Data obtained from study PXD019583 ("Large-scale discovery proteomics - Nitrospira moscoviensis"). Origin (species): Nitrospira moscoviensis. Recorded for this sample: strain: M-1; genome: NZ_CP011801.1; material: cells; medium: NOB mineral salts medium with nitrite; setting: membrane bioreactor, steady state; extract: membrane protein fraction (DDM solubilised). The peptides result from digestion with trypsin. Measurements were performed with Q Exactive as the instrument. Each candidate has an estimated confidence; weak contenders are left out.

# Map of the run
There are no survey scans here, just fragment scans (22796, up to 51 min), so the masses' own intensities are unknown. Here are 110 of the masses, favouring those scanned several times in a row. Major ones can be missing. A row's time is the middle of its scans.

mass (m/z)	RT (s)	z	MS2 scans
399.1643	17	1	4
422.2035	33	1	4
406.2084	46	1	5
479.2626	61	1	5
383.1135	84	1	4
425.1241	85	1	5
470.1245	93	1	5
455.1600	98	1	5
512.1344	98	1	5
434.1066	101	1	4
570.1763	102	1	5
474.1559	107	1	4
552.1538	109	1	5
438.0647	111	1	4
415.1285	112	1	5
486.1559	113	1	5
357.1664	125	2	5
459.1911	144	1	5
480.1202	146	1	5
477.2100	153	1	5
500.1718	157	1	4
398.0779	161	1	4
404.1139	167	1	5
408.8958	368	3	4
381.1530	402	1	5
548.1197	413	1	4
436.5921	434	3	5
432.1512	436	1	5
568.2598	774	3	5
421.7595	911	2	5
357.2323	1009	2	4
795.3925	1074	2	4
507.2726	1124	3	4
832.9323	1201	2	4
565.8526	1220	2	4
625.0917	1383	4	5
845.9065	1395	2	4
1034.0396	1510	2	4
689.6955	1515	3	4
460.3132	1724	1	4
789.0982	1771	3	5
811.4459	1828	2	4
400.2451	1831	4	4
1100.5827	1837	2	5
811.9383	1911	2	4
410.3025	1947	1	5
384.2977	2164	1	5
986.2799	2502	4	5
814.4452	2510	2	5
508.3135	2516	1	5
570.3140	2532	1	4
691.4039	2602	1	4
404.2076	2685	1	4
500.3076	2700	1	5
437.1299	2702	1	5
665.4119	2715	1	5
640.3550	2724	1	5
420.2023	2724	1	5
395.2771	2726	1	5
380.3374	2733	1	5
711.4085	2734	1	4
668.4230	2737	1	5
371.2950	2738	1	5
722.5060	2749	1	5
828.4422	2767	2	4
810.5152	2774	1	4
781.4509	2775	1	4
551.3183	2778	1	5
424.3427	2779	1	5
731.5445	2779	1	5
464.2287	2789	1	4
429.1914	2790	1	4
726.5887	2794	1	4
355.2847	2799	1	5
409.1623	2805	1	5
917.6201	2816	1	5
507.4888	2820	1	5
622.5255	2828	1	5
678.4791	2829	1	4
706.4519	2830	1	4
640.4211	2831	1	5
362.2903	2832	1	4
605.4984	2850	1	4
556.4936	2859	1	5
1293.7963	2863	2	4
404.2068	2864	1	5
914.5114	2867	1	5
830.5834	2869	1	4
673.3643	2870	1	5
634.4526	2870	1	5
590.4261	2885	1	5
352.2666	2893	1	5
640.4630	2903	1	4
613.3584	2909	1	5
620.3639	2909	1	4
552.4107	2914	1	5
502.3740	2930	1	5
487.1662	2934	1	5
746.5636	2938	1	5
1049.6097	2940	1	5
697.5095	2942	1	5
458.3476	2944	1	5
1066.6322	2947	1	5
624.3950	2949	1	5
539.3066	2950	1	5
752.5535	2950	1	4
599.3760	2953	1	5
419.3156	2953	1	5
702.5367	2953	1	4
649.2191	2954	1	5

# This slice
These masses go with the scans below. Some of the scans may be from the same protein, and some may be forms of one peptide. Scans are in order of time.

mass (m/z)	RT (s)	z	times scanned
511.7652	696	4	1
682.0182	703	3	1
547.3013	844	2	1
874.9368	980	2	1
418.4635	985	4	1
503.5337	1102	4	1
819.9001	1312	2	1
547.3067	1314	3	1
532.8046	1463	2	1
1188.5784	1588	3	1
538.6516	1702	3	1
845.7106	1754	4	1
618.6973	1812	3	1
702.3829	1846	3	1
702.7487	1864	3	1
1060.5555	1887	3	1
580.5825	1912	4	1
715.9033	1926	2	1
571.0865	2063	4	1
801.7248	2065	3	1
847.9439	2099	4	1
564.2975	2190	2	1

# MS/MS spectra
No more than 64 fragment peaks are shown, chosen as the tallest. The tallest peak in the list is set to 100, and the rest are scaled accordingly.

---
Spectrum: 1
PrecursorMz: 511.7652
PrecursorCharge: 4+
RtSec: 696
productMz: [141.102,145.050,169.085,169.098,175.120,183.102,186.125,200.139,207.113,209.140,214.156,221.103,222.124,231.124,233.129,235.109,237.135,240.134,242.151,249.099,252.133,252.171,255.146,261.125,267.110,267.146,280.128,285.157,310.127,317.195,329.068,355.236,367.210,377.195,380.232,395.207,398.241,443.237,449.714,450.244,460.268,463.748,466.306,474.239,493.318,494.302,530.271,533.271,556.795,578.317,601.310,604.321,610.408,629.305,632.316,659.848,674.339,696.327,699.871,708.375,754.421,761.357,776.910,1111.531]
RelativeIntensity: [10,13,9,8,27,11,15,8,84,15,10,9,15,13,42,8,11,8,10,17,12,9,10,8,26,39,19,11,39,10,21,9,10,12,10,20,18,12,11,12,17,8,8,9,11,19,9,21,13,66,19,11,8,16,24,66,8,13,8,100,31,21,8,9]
Fragment assignments: 175.12: y1, 207.11: a2, 222.12: y5++, 235.11: b2, 255.15: y2-NH3, 285.16: IGGG internal, 377.20: KEH-H2O internal, 395.21: KEH internal, 443.24: y5, 474.24: b4-H2O, 578.32: y12++, 601.31: a5, 629.31: b5, 659.85: y13++, 708.38: y14++, 754.42: y8, 776.91: y15++
Best hit: AYKEHPYGTSRPTIGGGPR
Estimated probability: 90%
Also possible: none found
Probable co-eluting peptide: GKHVNVHEGDWVR, 3+, precursor 511.60. Ions: 186.13: b2, 460.27: y3, 632.32: y5, 761.36: y6, 1111.53: y9

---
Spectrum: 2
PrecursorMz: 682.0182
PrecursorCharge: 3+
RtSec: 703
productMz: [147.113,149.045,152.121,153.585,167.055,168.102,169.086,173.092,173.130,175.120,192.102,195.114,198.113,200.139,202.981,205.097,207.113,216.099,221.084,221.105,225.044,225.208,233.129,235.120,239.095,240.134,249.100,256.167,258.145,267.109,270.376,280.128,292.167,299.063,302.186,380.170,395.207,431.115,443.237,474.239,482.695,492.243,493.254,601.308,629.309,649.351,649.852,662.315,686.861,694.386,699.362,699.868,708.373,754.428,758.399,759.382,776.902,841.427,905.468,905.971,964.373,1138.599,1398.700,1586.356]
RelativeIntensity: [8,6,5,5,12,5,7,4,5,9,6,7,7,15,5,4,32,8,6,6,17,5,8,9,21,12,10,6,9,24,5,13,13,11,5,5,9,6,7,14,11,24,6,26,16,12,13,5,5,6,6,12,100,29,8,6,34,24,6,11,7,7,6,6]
Same neutral mass as scan 1, in a different charge state and at about the same time. Recurring here: that scan's b5, y1, y5, y8, y14++ and y15++.
Fragment assignments: 175.12: y1, 207.11: a2, 235.12: HP internal, 240.13: KE-H2O internal, 249.10: EH-H2O internal, 258.15: KE internal, 267.11: EH internal, 292.17: YK internal, 395.21: KEH internal, 443.24: y5, 474.24: b4-H2O, 492.24: b4, 601.31: a5, 629.31: b5, 699.36: y14-H2O++, 699.87: y14-NH3++, 708.37: y14++, 754.43: y8, 776.90: y15++, 841.43: y16++, 905.47: y17++, 905.97: y17++ M+1, 1138.60: y12-NH3, 1398.70: y14-NH3
Best hit: AYKEHPYGTSRPTIGGGPR
Estimated probability: 90%
Also possible: none found

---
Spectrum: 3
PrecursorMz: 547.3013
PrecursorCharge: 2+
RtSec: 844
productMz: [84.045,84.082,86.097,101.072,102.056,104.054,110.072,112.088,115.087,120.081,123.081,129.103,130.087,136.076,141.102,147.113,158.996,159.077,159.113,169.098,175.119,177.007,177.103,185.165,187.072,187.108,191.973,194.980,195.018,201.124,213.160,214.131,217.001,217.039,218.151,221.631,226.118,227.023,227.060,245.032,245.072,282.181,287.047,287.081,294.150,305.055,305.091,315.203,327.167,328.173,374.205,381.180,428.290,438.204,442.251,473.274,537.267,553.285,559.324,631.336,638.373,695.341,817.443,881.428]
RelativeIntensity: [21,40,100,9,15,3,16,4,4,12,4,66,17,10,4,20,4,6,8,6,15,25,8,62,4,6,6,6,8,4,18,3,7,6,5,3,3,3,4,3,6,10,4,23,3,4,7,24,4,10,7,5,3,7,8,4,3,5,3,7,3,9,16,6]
Fragment assignments: 84.08: K-NH3 immonium, 86.10: L/I immonium, 104.05: M immonium, 129.10: y1-H2O, 130.09: y1-NH3, 147.11: y1, 185.17: a2, 213.16: b2, 282.18: b3-H2O, 294.15: y2, 374.21: y4-CH4SO, 381.18: y3, 438.20: y4, 473.27: y5-CH4SO, 537.27: y5, 695.34: y7, 817.44: y9-CH4SO, 881.43: y9
Best hit: VISVSAVGSM[Oxidation]K
Estimated probability: 99%
Also possible: none found

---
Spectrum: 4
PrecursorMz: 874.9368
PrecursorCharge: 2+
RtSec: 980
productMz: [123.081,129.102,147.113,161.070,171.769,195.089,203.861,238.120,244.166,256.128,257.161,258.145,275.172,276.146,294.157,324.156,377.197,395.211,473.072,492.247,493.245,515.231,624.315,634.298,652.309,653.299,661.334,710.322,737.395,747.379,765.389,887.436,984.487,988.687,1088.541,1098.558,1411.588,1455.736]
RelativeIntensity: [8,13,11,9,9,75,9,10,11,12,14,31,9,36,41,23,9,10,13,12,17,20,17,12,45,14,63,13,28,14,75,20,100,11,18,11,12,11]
Fragment assignments: 129.10: y1-H2O, 147.11: y1, 195.09: b2, 238.12: PAS-H2O internal, 256.13: PAS internal, 257.16: y2-H2O, 258.15: y2-NH3, 275.17: y2, 276.15: b3-H2O, 294.16: b3, 324.16: PPE internal, 377.20: b4-H2O, 395.21: b4, 492.25: PPEPA internal, 493.25: y4, 515.23: PASMQ internal, 624.32: a6, 634.30: b6-H2O, 652.31: b6, 661.33: y6, 737.40: a7, 747.38: b7-H2O, 765.39: b7, 887.44: y8, 984.49: y9, 1088.54: b10, 1455.74: y13
Best hit: HGVTQELPPEPASMQK
Estimated probability: 99%
Also possible: none found

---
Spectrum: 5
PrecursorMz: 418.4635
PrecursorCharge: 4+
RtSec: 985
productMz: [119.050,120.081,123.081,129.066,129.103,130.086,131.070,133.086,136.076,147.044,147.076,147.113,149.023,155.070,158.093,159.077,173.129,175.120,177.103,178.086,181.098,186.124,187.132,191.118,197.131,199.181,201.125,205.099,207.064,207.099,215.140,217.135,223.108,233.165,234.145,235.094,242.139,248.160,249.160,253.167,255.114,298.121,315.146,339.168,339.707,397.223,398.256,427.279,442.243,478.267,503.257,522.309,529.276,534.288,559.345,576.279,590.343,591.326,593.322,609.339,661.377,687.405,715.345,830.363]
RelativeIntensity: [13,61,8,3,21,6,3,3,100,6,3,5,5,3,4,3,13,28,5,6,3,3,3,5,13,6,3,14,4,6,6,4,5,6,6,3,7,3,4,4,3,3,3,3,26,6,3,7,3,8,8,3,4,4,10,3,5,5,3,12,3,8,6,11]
Fragment assignments: 136.08: Y immonium, 158.09: y1-NH3, 175.12: y1, 223.11: a2, 339.71: y5++, 397.22: y6++, 427.28: y3-NH3, 442.24: IRGD internal, 503.26: y13+++, 576.28: y10++, 590.34: y4-NH3, 661.38: y5-NH3
Best hit: YSIRGDADDAYIRR
Estimated probability: 90%
Also possible: none found

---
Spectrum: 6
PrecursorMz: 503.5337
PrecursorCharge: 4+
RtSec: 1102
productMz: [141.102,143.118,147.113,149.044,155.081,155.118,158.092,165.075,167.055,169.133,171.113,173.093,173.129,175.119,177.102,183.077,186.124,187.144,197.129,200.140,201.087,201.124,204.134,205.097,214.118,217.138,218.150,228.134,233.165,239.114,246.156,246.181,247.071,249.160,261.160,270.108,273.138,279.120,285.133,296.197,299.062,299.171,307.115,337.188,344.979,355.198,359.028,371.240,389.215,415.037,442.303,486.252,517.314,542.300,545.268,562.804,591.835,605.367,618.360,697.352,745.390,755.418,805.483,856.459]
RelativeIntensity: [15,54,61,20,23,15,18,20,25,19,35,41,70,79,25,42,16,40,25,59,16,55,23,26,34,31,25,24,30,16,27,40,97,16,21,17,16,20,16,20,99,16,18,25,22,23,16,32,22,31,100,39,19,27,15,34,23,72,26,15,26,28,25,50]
Fragment assignments: 143.12: a2, 147.11: y1, 171.11: b2, 186.12: y2-H2O, 204.13: y2, 299.17: b3, 389.22: y4, 517.31: y5, 542.30: y10++, 591.84: y11++, 618.36: y6, 697.35: b7-H2O, 755.42: y7, 856.46: y8
Best hit: VAQTDLSLVNITHTKGQGK with an M+1 precursor
Estimated probability: 99%
Also possible: none found

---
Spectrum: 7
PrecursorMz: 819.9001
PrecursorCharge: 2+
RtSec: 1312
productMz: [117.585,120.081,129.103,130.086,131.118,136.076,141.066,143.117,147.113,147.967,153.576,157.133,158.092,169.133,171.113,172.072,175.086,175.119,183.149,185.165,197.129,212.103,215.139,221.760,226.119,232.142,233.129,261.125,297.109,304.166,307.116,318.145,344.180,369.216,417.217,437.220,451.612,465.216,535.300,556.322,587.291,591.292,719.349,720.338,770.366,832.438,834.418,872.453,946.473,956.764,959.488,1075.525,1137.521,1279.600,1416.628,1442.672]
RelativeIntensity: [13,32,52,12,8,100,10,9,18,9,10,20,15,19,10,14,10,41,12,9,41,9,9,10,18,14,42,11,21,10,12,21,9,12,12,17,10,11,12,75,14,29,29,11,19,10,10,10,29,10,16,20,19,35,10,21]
Fragment assignments: 120.08: F immonium, 136.08: Y immonium, 158.09: y1-NH3, 169.13: a2, 175.12: y1, 197.13: b2, 233.13: PY-CO internal, 261.13: PY internal, 318.15: PYG internal, 417.22: b4, 465.22: PYGF internal, 591.29: y5, 719.35: y6, 770.37: y13++, 832.44: y7, 946.47: y8, 1075.53: y9, 1279.60: y11, 1442.67: y12
Best hit: VPYGFENIQSSQNR
Estimated probability: 99%
Also possible: none found

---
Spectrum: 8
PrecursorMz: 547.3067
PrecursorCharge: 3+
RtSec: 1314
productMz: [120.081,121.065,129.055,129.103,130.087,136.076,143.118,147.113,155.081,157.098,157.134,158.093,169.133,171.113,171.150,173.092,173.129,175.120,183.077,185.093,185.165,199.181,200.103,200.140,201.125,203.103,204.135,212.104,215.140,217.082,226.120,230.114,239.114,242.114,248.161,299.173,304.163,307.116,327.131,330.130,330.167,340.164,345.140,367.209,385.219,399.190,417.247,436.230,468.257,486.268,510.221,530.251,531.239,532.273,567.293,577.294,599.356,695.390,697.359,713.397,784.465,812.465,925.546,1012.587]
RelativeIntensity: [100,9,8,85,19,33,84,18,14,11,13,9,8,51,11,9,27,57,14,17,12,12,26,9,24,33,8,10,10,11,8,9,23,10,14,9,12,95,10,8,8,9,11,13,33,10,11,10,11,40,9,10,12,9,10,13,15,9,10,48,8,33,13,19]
Fragment assignments: 129.10: y1-H2O, 130.09: y1-NH3, 143.12: a2, 147.11: y1, 171.11: b2, 248.16: y2, 299.17: b3, 327.13: QTD-H2O internal, 330.17: TDL internal, 340.16: THT internal, 345.14: QTD internal, 367.21: y3-H2O, 385.22: y3, 468.26: y4-H2O, 486.27: y4, 599.36: y5, 695.39: y6-H2O, 697.36: b7-H2O, 713.40: y6, 812.47: y7, 925.55: y8, 1012.59: y9
Best hit: VAQTDLSLVNITHTK
Estimated probability: 99%
Also possible: none found

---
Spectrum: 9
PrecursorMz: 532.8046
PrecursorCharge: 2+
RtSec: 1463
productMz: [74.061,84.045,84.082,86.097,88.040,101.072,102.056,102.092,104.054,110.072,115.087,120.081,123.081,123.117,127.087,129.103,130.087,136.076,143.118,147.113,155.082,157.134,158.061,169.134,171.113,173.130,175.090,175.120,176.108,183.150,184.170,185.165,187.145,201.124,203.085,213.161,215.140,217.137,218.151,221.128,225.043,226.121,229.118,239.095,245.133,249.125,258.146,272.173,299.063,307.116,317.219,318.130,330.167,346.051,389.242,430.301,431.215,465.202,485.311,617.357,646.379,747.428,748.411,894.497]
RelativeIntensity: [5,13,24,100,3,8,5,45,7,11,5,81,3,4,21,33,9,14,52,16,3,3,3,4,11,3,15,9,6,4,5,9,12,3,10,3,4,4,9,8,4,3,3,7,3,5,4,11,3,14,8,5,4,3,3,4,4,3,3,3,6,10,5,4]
Fragment assignments: 74.06: T immonium, 84.08: K-NH3 immonium, 86.10: L/I immonium, 88.04: D immonium, 120.08: F immonium, 129.10: y1-H2O, 130.09: y1-NH3, 143.12: a2, 147.11: y1, 171.11: b2, 185.17: IV-CO internal, 201.12: y2-NH3, 213.16: IV internal, 218.15: y2, 221.13: FT-CO internal, 229.12: DI internal, 249.13: FT internal, 317.22: y3, 318.13: TTD internal, 330.17: TDI internal, 430.30: y4, 431.22: TTDI internal, 465.20: FTTD internal, 646.38: y6, 747.43: y7, 894.50: y8
Best hit: GLFTTDIVAK
Estimated probability: 99%
Also possible: none found

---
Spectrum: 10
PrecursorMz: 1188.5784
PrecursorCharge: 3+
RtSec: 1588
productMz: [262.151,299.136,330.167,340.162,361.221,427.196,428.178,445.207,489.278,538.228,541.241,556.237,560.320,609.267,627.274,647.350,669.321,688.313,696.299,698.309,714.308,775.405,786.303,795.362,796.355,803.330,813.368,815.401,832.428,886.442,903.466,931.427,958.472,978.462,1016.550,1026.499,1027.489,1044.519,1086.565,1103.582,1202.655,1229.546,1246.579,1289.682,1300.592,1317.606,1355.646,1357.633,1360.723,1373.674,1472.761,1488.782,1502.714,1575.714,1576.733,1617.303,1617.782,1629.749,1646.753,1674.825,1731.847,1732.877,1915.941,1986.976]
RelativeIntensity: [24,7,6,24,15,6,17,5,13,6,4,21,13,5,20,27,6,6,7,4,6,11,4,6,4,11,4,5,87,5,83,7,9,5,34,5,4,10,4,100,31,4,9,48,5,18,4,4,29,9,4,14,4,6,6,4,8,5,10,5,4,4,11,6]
Fragment assignments: 262.15: y2, 299.14: PSGG internal, 330.17: b3, 340.16: PNQ internal, 361.22: y3, 427.20: PNQS internal, 428.18: PSGGE internal, 489.28: y4, 541.24: PNQSN internal, 556.24: PSGGEQ internal, 560.32: y5, 647.35: y6, 669.32: b6, 775.41: y7, 815.40: y8-NH3, 832.43: y8, 886.44: y9-NH3, 903.47: y9, 958.47: y20++, 1016.55: y10, 1086.57: y11-NH3, 1103.58: y11, 1202.66: y12, 1289.68: y13, 1355.65: b12-H2O, 1360.72: y14, 1373.67: b12, 1488.78: y15, 1502.71: y30-NH3++, 1575.71: b14, 1629.75: b15-NH3, 1646.75: b15, 1674.83: y17, 1731.85: y18, 1915.94: y20, 1986.98: y21
Best hit: SLEPNQSNFDKISDAPSGGEQASVSLAGQSAQVSR with an M+2 precursor
Estimated probability: 99%
Also possible: none found

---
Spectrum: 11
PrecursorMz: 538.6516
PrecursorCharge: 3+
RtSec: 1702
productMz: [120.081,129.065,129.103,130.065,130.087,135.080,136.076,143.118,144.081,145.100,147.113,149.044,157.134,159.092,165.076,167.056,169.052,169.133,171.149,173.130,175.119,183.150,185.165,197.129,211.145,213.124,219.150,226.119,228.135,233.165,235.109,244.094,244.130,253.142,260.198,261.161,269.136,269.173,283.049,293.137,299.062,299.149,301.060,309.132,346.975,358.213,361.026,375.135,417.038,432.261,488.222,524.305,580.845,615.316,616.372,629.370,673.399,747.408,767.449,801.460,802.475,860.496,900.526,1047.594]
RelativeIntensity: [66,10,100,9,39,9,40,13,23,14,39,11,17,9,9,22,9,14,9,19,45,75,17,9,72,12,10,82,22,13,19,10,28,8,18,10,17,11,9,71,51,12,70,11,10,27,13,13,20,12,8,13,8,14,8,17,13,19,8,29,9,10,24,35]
Fragment assignments: 120.08: F immonium, 175.12: y1, 226.12: b3-H2O, 244.13: b3, 358.21: PLF internal, 432.26: y3, 524.31: y8++, 580.85: y9++, 629.37: y10++, 673.40: y5, 801.46: y6, 900.53: y7, 1047.59: y8
Best hit: GSVIPLFVQQIKER
Estimated probability: 99%
Also possible: none found

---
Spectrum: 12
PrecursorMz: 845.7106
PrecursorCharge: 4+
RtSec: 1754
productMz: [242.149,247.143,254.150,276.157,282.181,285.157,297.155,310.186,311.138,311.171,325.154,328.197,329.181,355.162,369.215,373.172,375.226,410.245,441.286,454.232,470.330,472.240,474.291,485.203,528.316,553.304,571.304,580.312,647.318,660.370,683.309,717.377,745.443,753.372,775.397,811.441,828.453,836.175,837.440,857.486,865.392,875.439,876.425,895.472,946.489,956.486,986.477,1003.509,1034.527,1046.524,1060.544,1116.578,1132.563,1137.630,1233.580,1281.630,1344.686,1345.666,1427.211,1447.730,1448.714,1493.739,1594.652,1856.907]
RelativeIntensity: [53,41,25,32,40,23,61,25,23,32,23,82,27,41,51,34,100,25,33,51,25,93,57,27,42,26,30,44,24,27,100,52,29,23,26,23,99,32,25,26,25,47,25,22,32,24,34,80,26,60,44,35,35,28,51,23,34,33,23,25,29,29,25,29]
Fragment assignments: 282.18: PLA internal, 297.16: PQA internal, 310.19: b3-H2O, 311.17: b3-NH3, 328.20: b3, 329.18: y3-NH3, 369.22: SPLA internal, 410.25: PQAI internal, 441.29: b4, 472.24: LTEQ internal, 528.32: b5, 580.31: y5, 717.38: y6, 875.44: y8, 986.48: y9-NH3, 1003.51: y9, 1233.58: y11, 1447.73: y13
Best hit: AKQLSPLALMEGGVKPQAITLTEQGTHAYQAK
Estimated probability: 90%
Also possible: none found

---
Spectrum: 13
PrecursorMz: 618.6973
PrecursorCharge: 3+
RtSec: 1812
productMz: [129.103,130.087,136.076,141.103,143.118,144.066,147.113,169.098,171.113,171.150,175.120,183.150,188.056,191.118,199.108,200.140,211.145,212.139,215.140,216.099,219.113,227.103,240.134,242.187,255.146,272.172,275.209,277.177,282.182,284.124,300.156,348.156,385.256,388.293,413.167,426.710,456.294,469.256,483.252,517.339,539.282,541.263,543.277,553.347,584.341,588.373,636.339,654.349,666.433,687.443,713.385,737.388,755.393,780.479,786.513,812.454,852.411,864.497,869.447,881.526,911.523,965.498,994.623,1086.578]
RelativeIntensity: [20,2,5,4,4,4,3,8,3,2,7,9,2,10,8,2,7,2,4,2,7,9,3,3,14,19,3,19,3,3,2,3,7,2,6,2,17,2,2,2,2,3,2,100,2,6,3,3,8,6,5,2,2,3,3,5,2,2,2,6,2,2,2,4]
Fragment assignments: none made
Best hit: no confident match

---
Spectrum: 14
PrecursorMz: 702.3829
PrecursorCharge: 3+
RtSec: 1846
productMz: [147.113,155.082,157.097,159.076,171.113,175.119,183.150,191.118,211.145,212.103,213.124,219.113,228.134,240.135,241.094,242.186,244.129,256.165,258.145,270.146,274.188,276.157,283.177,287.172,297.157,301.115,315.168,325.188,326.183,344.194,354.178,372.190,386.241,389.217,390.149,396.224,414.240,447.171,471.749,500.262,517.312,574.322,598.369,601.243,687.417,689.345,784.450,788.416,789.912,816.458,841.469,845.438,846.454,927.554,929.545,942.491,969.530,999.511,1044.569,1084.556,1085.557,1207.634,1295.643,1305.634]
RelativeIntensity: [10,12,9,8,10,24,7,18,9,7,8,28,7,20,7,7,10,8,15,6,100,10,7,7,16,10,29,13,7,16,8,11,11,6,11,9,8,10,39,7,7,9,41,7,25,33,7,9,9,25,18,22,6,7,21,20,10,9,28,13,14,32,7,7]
Fragment assignments: 157.10: VG internal, 159.08: b2, 171.11: IG internal, 175.12: y1, 228.13: IGG internal, 240.14: b3-H2O, 242.19: LK internal, 244.13: KD internal, 256.17: VGV internal, 258.15: b3, 274.19: y2, 287.17: a4, 297.16: b4-H2O, 315.17: b4, 372.19: y3-NH3, 386.24: a5, 389.22: y3, 396.22: b5-H2O, 414.24: b5, 517.31: y4, 687.42: y6, 789.91: y15++, 816.46: y7, 846.45: y16++, 929.55: y8, 1044.57: y9, 1207.63: y10
Best hit: ASVGVIGGSGLYDIEGLKDVR
Estimated probability: 99%
Also possible: none found

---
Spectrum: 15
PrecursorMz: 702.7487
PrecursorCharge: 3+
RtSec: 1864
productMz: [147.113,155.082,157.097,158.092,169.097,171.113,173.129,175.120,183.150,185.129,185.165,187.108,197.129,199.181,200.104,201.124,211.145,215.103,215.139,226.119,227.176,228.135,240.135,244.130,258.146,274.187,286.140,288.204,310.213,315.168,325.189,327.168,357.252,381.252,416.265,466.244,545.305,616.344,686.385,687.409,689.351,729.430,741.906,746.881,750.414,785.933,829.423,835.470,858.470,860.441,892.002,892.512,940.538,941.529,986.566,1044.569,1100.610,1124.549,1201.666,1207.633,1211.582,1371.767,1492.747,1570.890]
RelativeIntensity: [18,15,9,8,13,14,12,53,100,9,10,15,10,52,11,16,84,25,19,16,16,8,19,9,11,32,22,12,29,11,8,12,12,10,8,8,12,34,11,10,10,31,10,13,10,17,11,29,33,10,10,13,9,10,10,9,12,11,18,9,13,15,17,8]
Fragment assignments: 158.09: y1-NH3, 175.12: y1, 199.18: a2, 227.18: b2, 288.20: y2, 310.21: PLV internal, 381.25: PLVA internal, 416.27: y3, 545.31: y4, 616.34: y5, 686.39: y12++, 729.43: y6, 741.91: y13-NH3++, 750.41: y13++, 785.93: y14++, 835.47: y15++, 858.47: y7, 892.00: y16++, 940.54: y17++, 986.57: y8, 1100.61: y9, 1201.67: y10, 1371.77: y12
Best hit: LLPLVAQGLTNKEIAEQLR
Estimated probability: 99%
Also possible: none found
Probable co-eluting peptide: ASVGVIGGSGLYDIEGLKDVR, 3+, precursor 702.38. Ions: 258.15: b3, 274.19: y2, 315.17: b4, 1044.57: y9, 1207.63: y10

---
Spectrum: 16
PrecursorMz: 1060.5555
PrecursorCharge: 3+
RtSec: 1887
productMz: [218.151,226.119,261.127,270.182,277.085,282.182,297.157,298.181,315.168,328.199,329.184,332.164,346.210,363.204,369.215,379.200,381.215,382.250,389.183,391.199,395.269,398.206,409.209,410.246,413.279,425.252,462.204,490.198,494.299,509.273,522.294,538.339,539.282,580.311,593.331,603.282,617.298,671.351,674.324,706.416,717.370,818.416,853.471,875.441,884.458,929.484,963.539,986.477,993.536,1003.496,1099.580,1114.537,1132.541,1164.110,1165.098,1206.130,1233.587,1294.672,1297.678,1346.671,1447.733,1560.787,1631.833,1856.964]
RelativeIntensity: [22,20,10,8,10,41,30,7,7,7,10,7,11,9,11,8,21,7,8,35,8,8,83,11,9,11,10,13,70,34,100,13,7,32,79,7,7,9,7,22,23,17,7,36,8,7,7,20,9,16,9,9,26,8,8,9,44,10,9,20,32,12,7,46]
Relative to scan 12, the neutral mass is about 200.17 Da lighter. Shared peaks include that scan's y5, y6, y8, y9, y11 and y13.
Fragment assignments: 218.15: y2, 226.12: PQ internal, 261.13: LM[Oxidation] internal, 277.09: M[Oxidation]E internal, 282.18: PLA internal, 297.16: PQA internal, 328.20: y3-H2O, 329.18: y3-NH3, 332.16: ALM[Oxidation] internal, 346.21: y3, 369.22: SPLA internal, 381.22: a4, 391.20: b4-H2O, 395.27: PLAL internal, 409.21: b4, 425.25: KPQA internal, 494.30: a5, 509.27: y4, 522.29: b5, 580.31: y5, 593.33: b6, 617.30: y11++, 706.42: b7, 717.37: y6, 818.42: y7, 875.44: y8, 986.48: y9-NH3, 1003.50: y9, 1099.58: y21++, 1114.54: y10-H2O, 1132.54: y10, 1164.11: y22++, 1233.59: y11, 1346.67: y12, 1447.73: y13, 1631.83: y15, 1856.96: y17
Best hit: [Gln->pyro-Glu]-QLSPLALM[Oxidation]EGGVKPQAITLTEQGTHAYQAK
Estimated probability: 99%
Also possible: none found

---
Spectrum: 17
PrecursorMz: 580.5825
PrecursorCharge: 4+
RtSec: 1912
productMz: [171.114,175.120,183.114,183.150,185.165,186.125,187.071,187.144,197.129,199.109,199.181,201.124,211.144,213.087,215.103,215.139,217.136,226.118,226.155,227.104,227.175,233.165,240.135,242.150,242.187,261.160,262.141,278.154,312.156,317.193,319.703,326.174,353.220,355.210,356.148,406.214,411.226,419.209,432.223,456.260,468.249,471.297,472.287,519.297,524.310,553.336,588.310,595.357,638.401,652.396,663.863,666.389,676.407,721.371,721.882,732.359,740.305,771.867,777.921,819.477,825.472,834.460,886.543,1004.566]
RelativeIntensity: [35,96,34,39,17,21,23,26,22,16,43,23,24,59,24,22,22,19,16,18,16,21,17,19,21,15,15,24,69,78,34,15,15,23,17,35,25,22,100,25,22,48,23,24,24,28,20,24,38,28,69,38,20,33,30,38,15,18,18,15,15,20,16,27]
Fragment assignments: 175.12: y1, 242.19: b2, 312.16: PDV internal, 317.19: y3, 326.17: LPD internal, 411.23: PDVV internal, 432.22: y4, 524.31: PDVVL internal, 553.34: b5, 588.31: y6, 652.40: b6, 663.86: y13++, 721.37: y14++, 732.36: y8, 777.92: y15++, 834.46: y16++
Best hit: LKPDVVLLDIRLPDGSGVDAAR
Estimated probability: 99%
Also possible: none found

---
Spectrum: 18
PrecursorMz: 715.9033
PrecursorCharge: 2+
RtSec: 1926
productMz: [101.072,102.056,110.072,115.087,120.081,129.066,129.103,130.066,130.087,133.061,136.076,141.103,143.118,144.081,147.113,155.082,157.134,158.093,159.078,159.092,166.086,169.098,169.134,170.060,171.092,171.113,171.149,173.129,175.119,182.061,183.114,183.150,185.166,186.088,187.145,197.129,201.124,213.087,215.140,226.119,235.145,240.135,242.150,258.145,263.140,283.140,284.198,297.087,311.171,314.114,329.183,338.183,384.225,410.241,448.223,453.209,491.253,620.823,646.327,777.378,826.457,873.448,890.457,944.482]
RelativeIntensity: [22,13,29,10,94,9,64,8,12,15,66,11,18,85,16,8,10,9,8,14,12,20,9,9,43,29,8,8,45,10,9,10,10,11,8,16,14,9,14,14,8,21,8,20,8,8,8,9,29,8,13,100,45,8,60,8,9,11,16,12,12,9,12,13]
Fragment assignments: 129.10: y1-H2O, 130.09: y1-NH3, 143.12: a2, 147.11: y1, 171.11: b2, 284.20: b3, 384.23: y4-CH4SO, 448.22: y4, 777.38: y7, 873.45: y8-NH3, 890.46: y8
Best hit: IGLSAVLDLTPGM[Oxidation]K
Estimated probability: 90%
Also possible: none found

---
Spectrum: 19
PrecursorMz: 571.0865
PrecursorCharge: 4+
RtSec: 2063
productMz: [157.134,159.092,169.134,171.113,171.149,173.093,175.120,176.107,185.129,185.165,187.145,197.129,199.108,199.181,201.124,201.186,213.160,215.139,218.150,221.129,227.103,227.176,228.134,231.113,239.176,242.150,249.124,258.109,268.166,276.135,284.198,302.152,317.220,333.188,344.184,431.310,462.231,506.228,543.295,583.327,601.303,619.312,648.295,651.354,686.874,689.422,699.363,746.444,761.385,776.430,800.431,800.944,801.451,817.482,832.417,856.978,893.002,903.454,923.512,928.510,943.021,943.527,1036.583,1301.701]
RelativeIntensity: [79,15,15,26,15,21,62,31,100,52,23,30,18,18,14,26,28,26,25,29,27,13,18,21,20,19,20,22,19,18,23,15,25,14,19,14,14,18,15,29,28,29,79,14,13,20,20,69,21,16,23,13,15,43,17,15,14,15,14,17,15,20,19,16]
Fragment assignments: 157.13: a2, 175.12: y1, 185.13: b2, 284.20: b3, 431.31: y3, 651.35: y10++, 686.87: y11++, 776.43: y6, 800.43: y13++, 856.98: y14++, 943.02: y16++, 943.53: y16++ M+1, 1036.58: y8, 1301.70: y10
Best hit: LAVLTAINIAHQLFESEKKR
Estimated probability: 90%
Also possible: none found
Probable co-eluting peptide: FTAADLFQAGGTTLVAK, 3+, precursor 570.98. Ions: 218.15: y2, 249.12: b2, 317.22: y3, 506.23: b5, 619.31: b6, 689.42: y7, 746.44: y8, 817.48: y9

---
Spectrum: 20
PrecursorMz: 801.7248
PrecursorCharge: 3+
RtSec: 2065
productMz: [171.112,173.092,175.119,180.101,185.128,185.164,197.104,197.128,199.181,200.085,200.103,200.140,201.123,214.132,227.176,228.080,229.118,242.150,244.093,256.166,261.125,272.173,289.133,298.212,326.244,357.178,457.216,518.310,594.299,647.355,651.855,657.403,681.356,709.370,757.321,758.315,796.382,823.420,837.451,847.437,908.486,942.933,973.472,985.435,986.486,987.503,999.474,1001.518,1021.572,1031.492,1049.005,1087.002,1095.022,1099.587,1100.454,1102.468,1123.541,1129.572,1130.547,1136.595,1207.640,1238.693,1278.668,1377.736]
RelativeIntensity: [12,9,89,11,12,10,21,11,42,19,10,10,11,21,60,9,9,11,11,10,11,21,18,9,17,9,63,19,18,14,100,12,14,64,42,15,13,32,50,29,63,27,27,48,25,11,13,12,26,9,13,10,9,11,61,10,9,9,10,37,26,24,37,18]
Fragment assignments: 175.12: y1, 197.10: b2-NH3, 201.12: DL-CO internal, 214.13: b2, 229.12: DL internal, 244.09: QD internal, 289.13: y2-NH3, 357.18: QDL internal, 457.22: b4, 518.31: y4, 647.36: y5, 651.86: y10++, 709.37: y11++, 757.32: b7, 823.42: y13++, 847.44: y7, 942.93: b16++, 973.47: y16++, 985.44: b9, 999.47: b17++, 1049.01: b18++, 1095.02: y18++, 1099.59: y9-NH3, 1100.45: b10
Best hit: GRQDGQDLDDWLRAEEIVMR with an M+1 precursor
Estimated probability: 99%
Also possible: none found

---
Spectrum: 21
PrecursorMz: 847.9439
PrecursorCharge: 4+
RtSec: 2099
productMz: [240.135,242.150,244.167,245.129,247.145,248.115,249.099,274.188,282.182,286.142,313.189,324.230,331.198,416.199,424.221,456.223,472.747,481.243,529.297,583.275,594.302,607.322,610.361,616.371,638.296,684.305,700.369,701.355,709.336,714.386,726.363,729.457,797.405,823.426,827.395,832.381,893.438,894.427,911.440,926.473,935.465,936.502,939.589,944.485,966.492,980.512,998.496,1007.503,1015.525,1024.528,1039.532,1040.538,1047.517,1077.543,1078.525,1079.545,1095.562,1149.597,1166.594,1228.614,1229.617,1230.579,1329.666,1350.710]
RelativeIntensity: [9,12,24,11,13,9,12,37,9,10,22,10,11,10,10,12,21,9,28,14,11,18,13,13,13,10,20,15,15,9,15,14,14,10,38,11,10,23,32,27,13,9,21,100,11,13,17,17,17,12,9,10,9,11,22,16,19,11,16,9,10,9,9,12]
Fragment assignments: 244.17: y2, 245.13: PF internal, 248.12: b2-H2O, 249.10: b2-NH3, 282.18: LAP internal, 286.14: PTS internal, 313.19: y3-H2O, 331.20: y3, 424.22: y8++, 456.22: b8++, 472.75: y9++, 529.30: y5, 610.36: PGDKVI internal, 638.30: b5-NH3, 700.37: y7, 709.34: b6-NH3, 726.36: b6, 797.41: b7, 893.44: b8-H2O, 894.43: b8-NH3, 911.44: b8, 926.47: y9-H2O, 944.49: y9, 998.50: y10-NH3, 1007.50: b9-NH3, 1015.53: y10, 1024.53: b9, 1077.54: b10-H2O, 1078.53: b10-NH3, 1095.56: b10
Best hit: QHFLEAANLAPGDKVIWDSPALAPFGNPTSPK
Estimated probability: 90%
Also possible: none found

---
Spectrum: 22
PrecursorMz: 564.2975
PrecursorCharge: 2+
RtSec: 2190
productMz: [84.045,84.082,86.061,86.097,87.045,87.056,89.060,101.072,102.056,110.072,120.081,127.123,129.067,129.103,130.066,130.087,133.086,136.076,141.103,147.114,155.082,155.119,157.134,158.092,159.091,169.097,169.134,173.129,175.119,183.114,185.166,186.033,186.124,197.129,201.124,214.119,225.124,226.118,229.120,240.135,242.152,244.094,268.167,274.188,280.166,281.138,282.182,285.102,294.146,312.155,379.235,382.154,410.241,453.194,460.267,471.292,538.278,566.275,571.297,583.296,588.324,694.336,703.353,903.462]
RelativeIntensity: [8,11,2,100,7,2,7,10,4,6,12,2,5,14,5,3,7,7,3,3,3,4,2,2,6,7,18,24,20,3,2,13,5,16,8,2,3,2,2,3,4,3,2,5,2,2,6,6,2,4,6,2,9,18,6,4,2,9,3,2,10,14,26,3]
Fragment assignments: 84.05: a1, 86.10: L/I immonium, 101.07: Q immonium, 158.09: y1-NH3, 159.09: W immonium, 173.13: IS-CO internal, 175.12: y1, 183.11: IS-H2O internal, 197.13: a2, 201.12: IS internal, 225.12: b2, 229.12: ID internal, 244.09: DQ internal, 274.19: y2, 294.15: b3-H2O, 312.16: b3, 460.27: y3, 571.30: y4-NH3, 588.32: y4, 703.35: y5, 903.46: y7
Best hit: [Gln->pyro-Glu]-QISIDQWVR
Estimated probability: 99%
Also possible: none found

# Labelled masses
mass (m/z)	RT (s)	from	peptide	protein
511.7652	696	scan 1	AYKEHPYGTSRPTIGGGPR	Uncharacterized protein (A0A0K2GAA6)
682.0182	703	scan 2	AYKEHPYGTSRPTIGGGPR	Uncharacterized protein (A0A0K2GAA6)
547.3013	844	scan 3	VISVSAVGSM[Oxidation]K	mtnP
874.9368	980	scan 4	HGVTQELPPEPASMQK	DUF2934 domain-containing protein (A0A0K2GEJ1)
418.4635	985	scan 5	YSIRGDADDAYIRR	Cell division protein ZapA (A0A0K2GIV8)
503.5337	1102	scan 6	VAQTDLSLVNITHTKGQGK with an M+1 precursor	Putative thiol peroxidase (Modular protein) (A0A0K2G9J1)
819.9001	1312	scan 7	VPYGFENIQSSQNR	Secreted protein (A0A0K2GJJ5)
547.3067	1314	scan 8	VAQTDLSLVNITHTK	Putative thiol peroxidase (Modular protein) (A0A0K2G9J1)
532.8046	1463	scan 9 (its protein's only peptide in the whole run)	GLFTTDIVAK	Lipoprotein (A0A0K2GBP1) (rests on one peptide)
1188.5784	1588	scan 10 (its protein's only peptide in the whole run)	SLEPNQSNFDKISDAPSGGEQASVSLAGQSAQVSR with an M+2 precursor	lepB (rests on one peptide)
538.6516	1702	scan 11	GSVIPLFVQQIKER	capD
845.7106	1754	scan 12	AKQLSPLALMEGGVKPQAITLTEQGTHAYQAK	Uncharacterized protein (A0A0K2GAA6)
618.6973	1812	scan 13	unlabelled	-
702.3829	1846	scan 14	ASVGVIGGSGLYDIEGLKDVR	mtnP
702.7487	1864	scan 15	LLPLVAQGLTNKEIAEQLR	devR
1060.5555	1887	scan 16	[Gln->pyro-Glu]-QLSPLALM[Oxidation]EGGVKPQAITLTEQGTHAYQAK	Uncharacterized protein (A0A0K2GAA6)
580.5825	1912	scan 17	LKPDVVLLDIRLPDGSGVDAAR	devR
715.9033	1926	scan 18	IGLSAVLDLTPGM[Oxidation]K	devR
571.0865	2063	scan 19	LAVLTAINIAHQLFESEKKR	Cell division protein ZapA (A0A0K2GIV8)
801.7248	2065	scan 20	GRQDGQDLDDWLRAEEIVMR with an M+1 precursor	DUF2934 domain-containing protein (A0A0K2GEJ1)
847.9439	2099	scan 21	QHFLEAANLAPGDKVIWDSPALAPFGNPTSPK	Uncharacterized protein (A0A0K2GAA6)
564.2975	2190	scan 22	[Gln->pyro-Glu]-QISIDQWVR	Secreted protein (A0A0K2GJJ5)

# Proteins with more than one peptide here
- Scans 1, 2, 12, 16 and 21: 4 peptides of Uncharacterized protein (NITMOv2_1456, A0A0K2GAA6). These scans cover residues 25-56 and 97-147 of its 147 residues.
- Scans 3 and 14: 2 peptides of S-methyl-5'-thioadenosine phosphorylase (mtnP, A0A0K2GHH8). These scans cover residues 10-30 and 89-99 of its 299 residues.
- Scans 4 and 20: 2 peptides of DUF2934 domain-containing protein (NITMOv2_2963, A0A0K2GEJ1). These scans cover residues 13-28 and 49-68 of its 75 residues.
- Scans 5 and 19: 2 peptides of Cell division protein ZapA (NITMOv2_4172, A0A0K2GIV8). These scans cover residues 14-27 and 51-70 of its 98 residues.
- Scans 6 and 8: 2 peptides of Putative thiol peroxidase (Modular protein) (NITMOv2_1093, A0A0K2G9J1). These scans cover residues 77-95 of its 220 residues.
- Scans 7 and 22: 2 peptides of Secreted protein (NITMOv2_4759, A0A0K2GJJ5). These scans cover residues 44-52 and 180-193 of its 491 residues.
- Scans 15, 17 and 18: 3 peptides of Transcriptional regulatory protein DevR (DosR) (devR, A0A0K2G7M3). These scans cover residues 22-35, 53-74 and 166-184 of its 227 residues.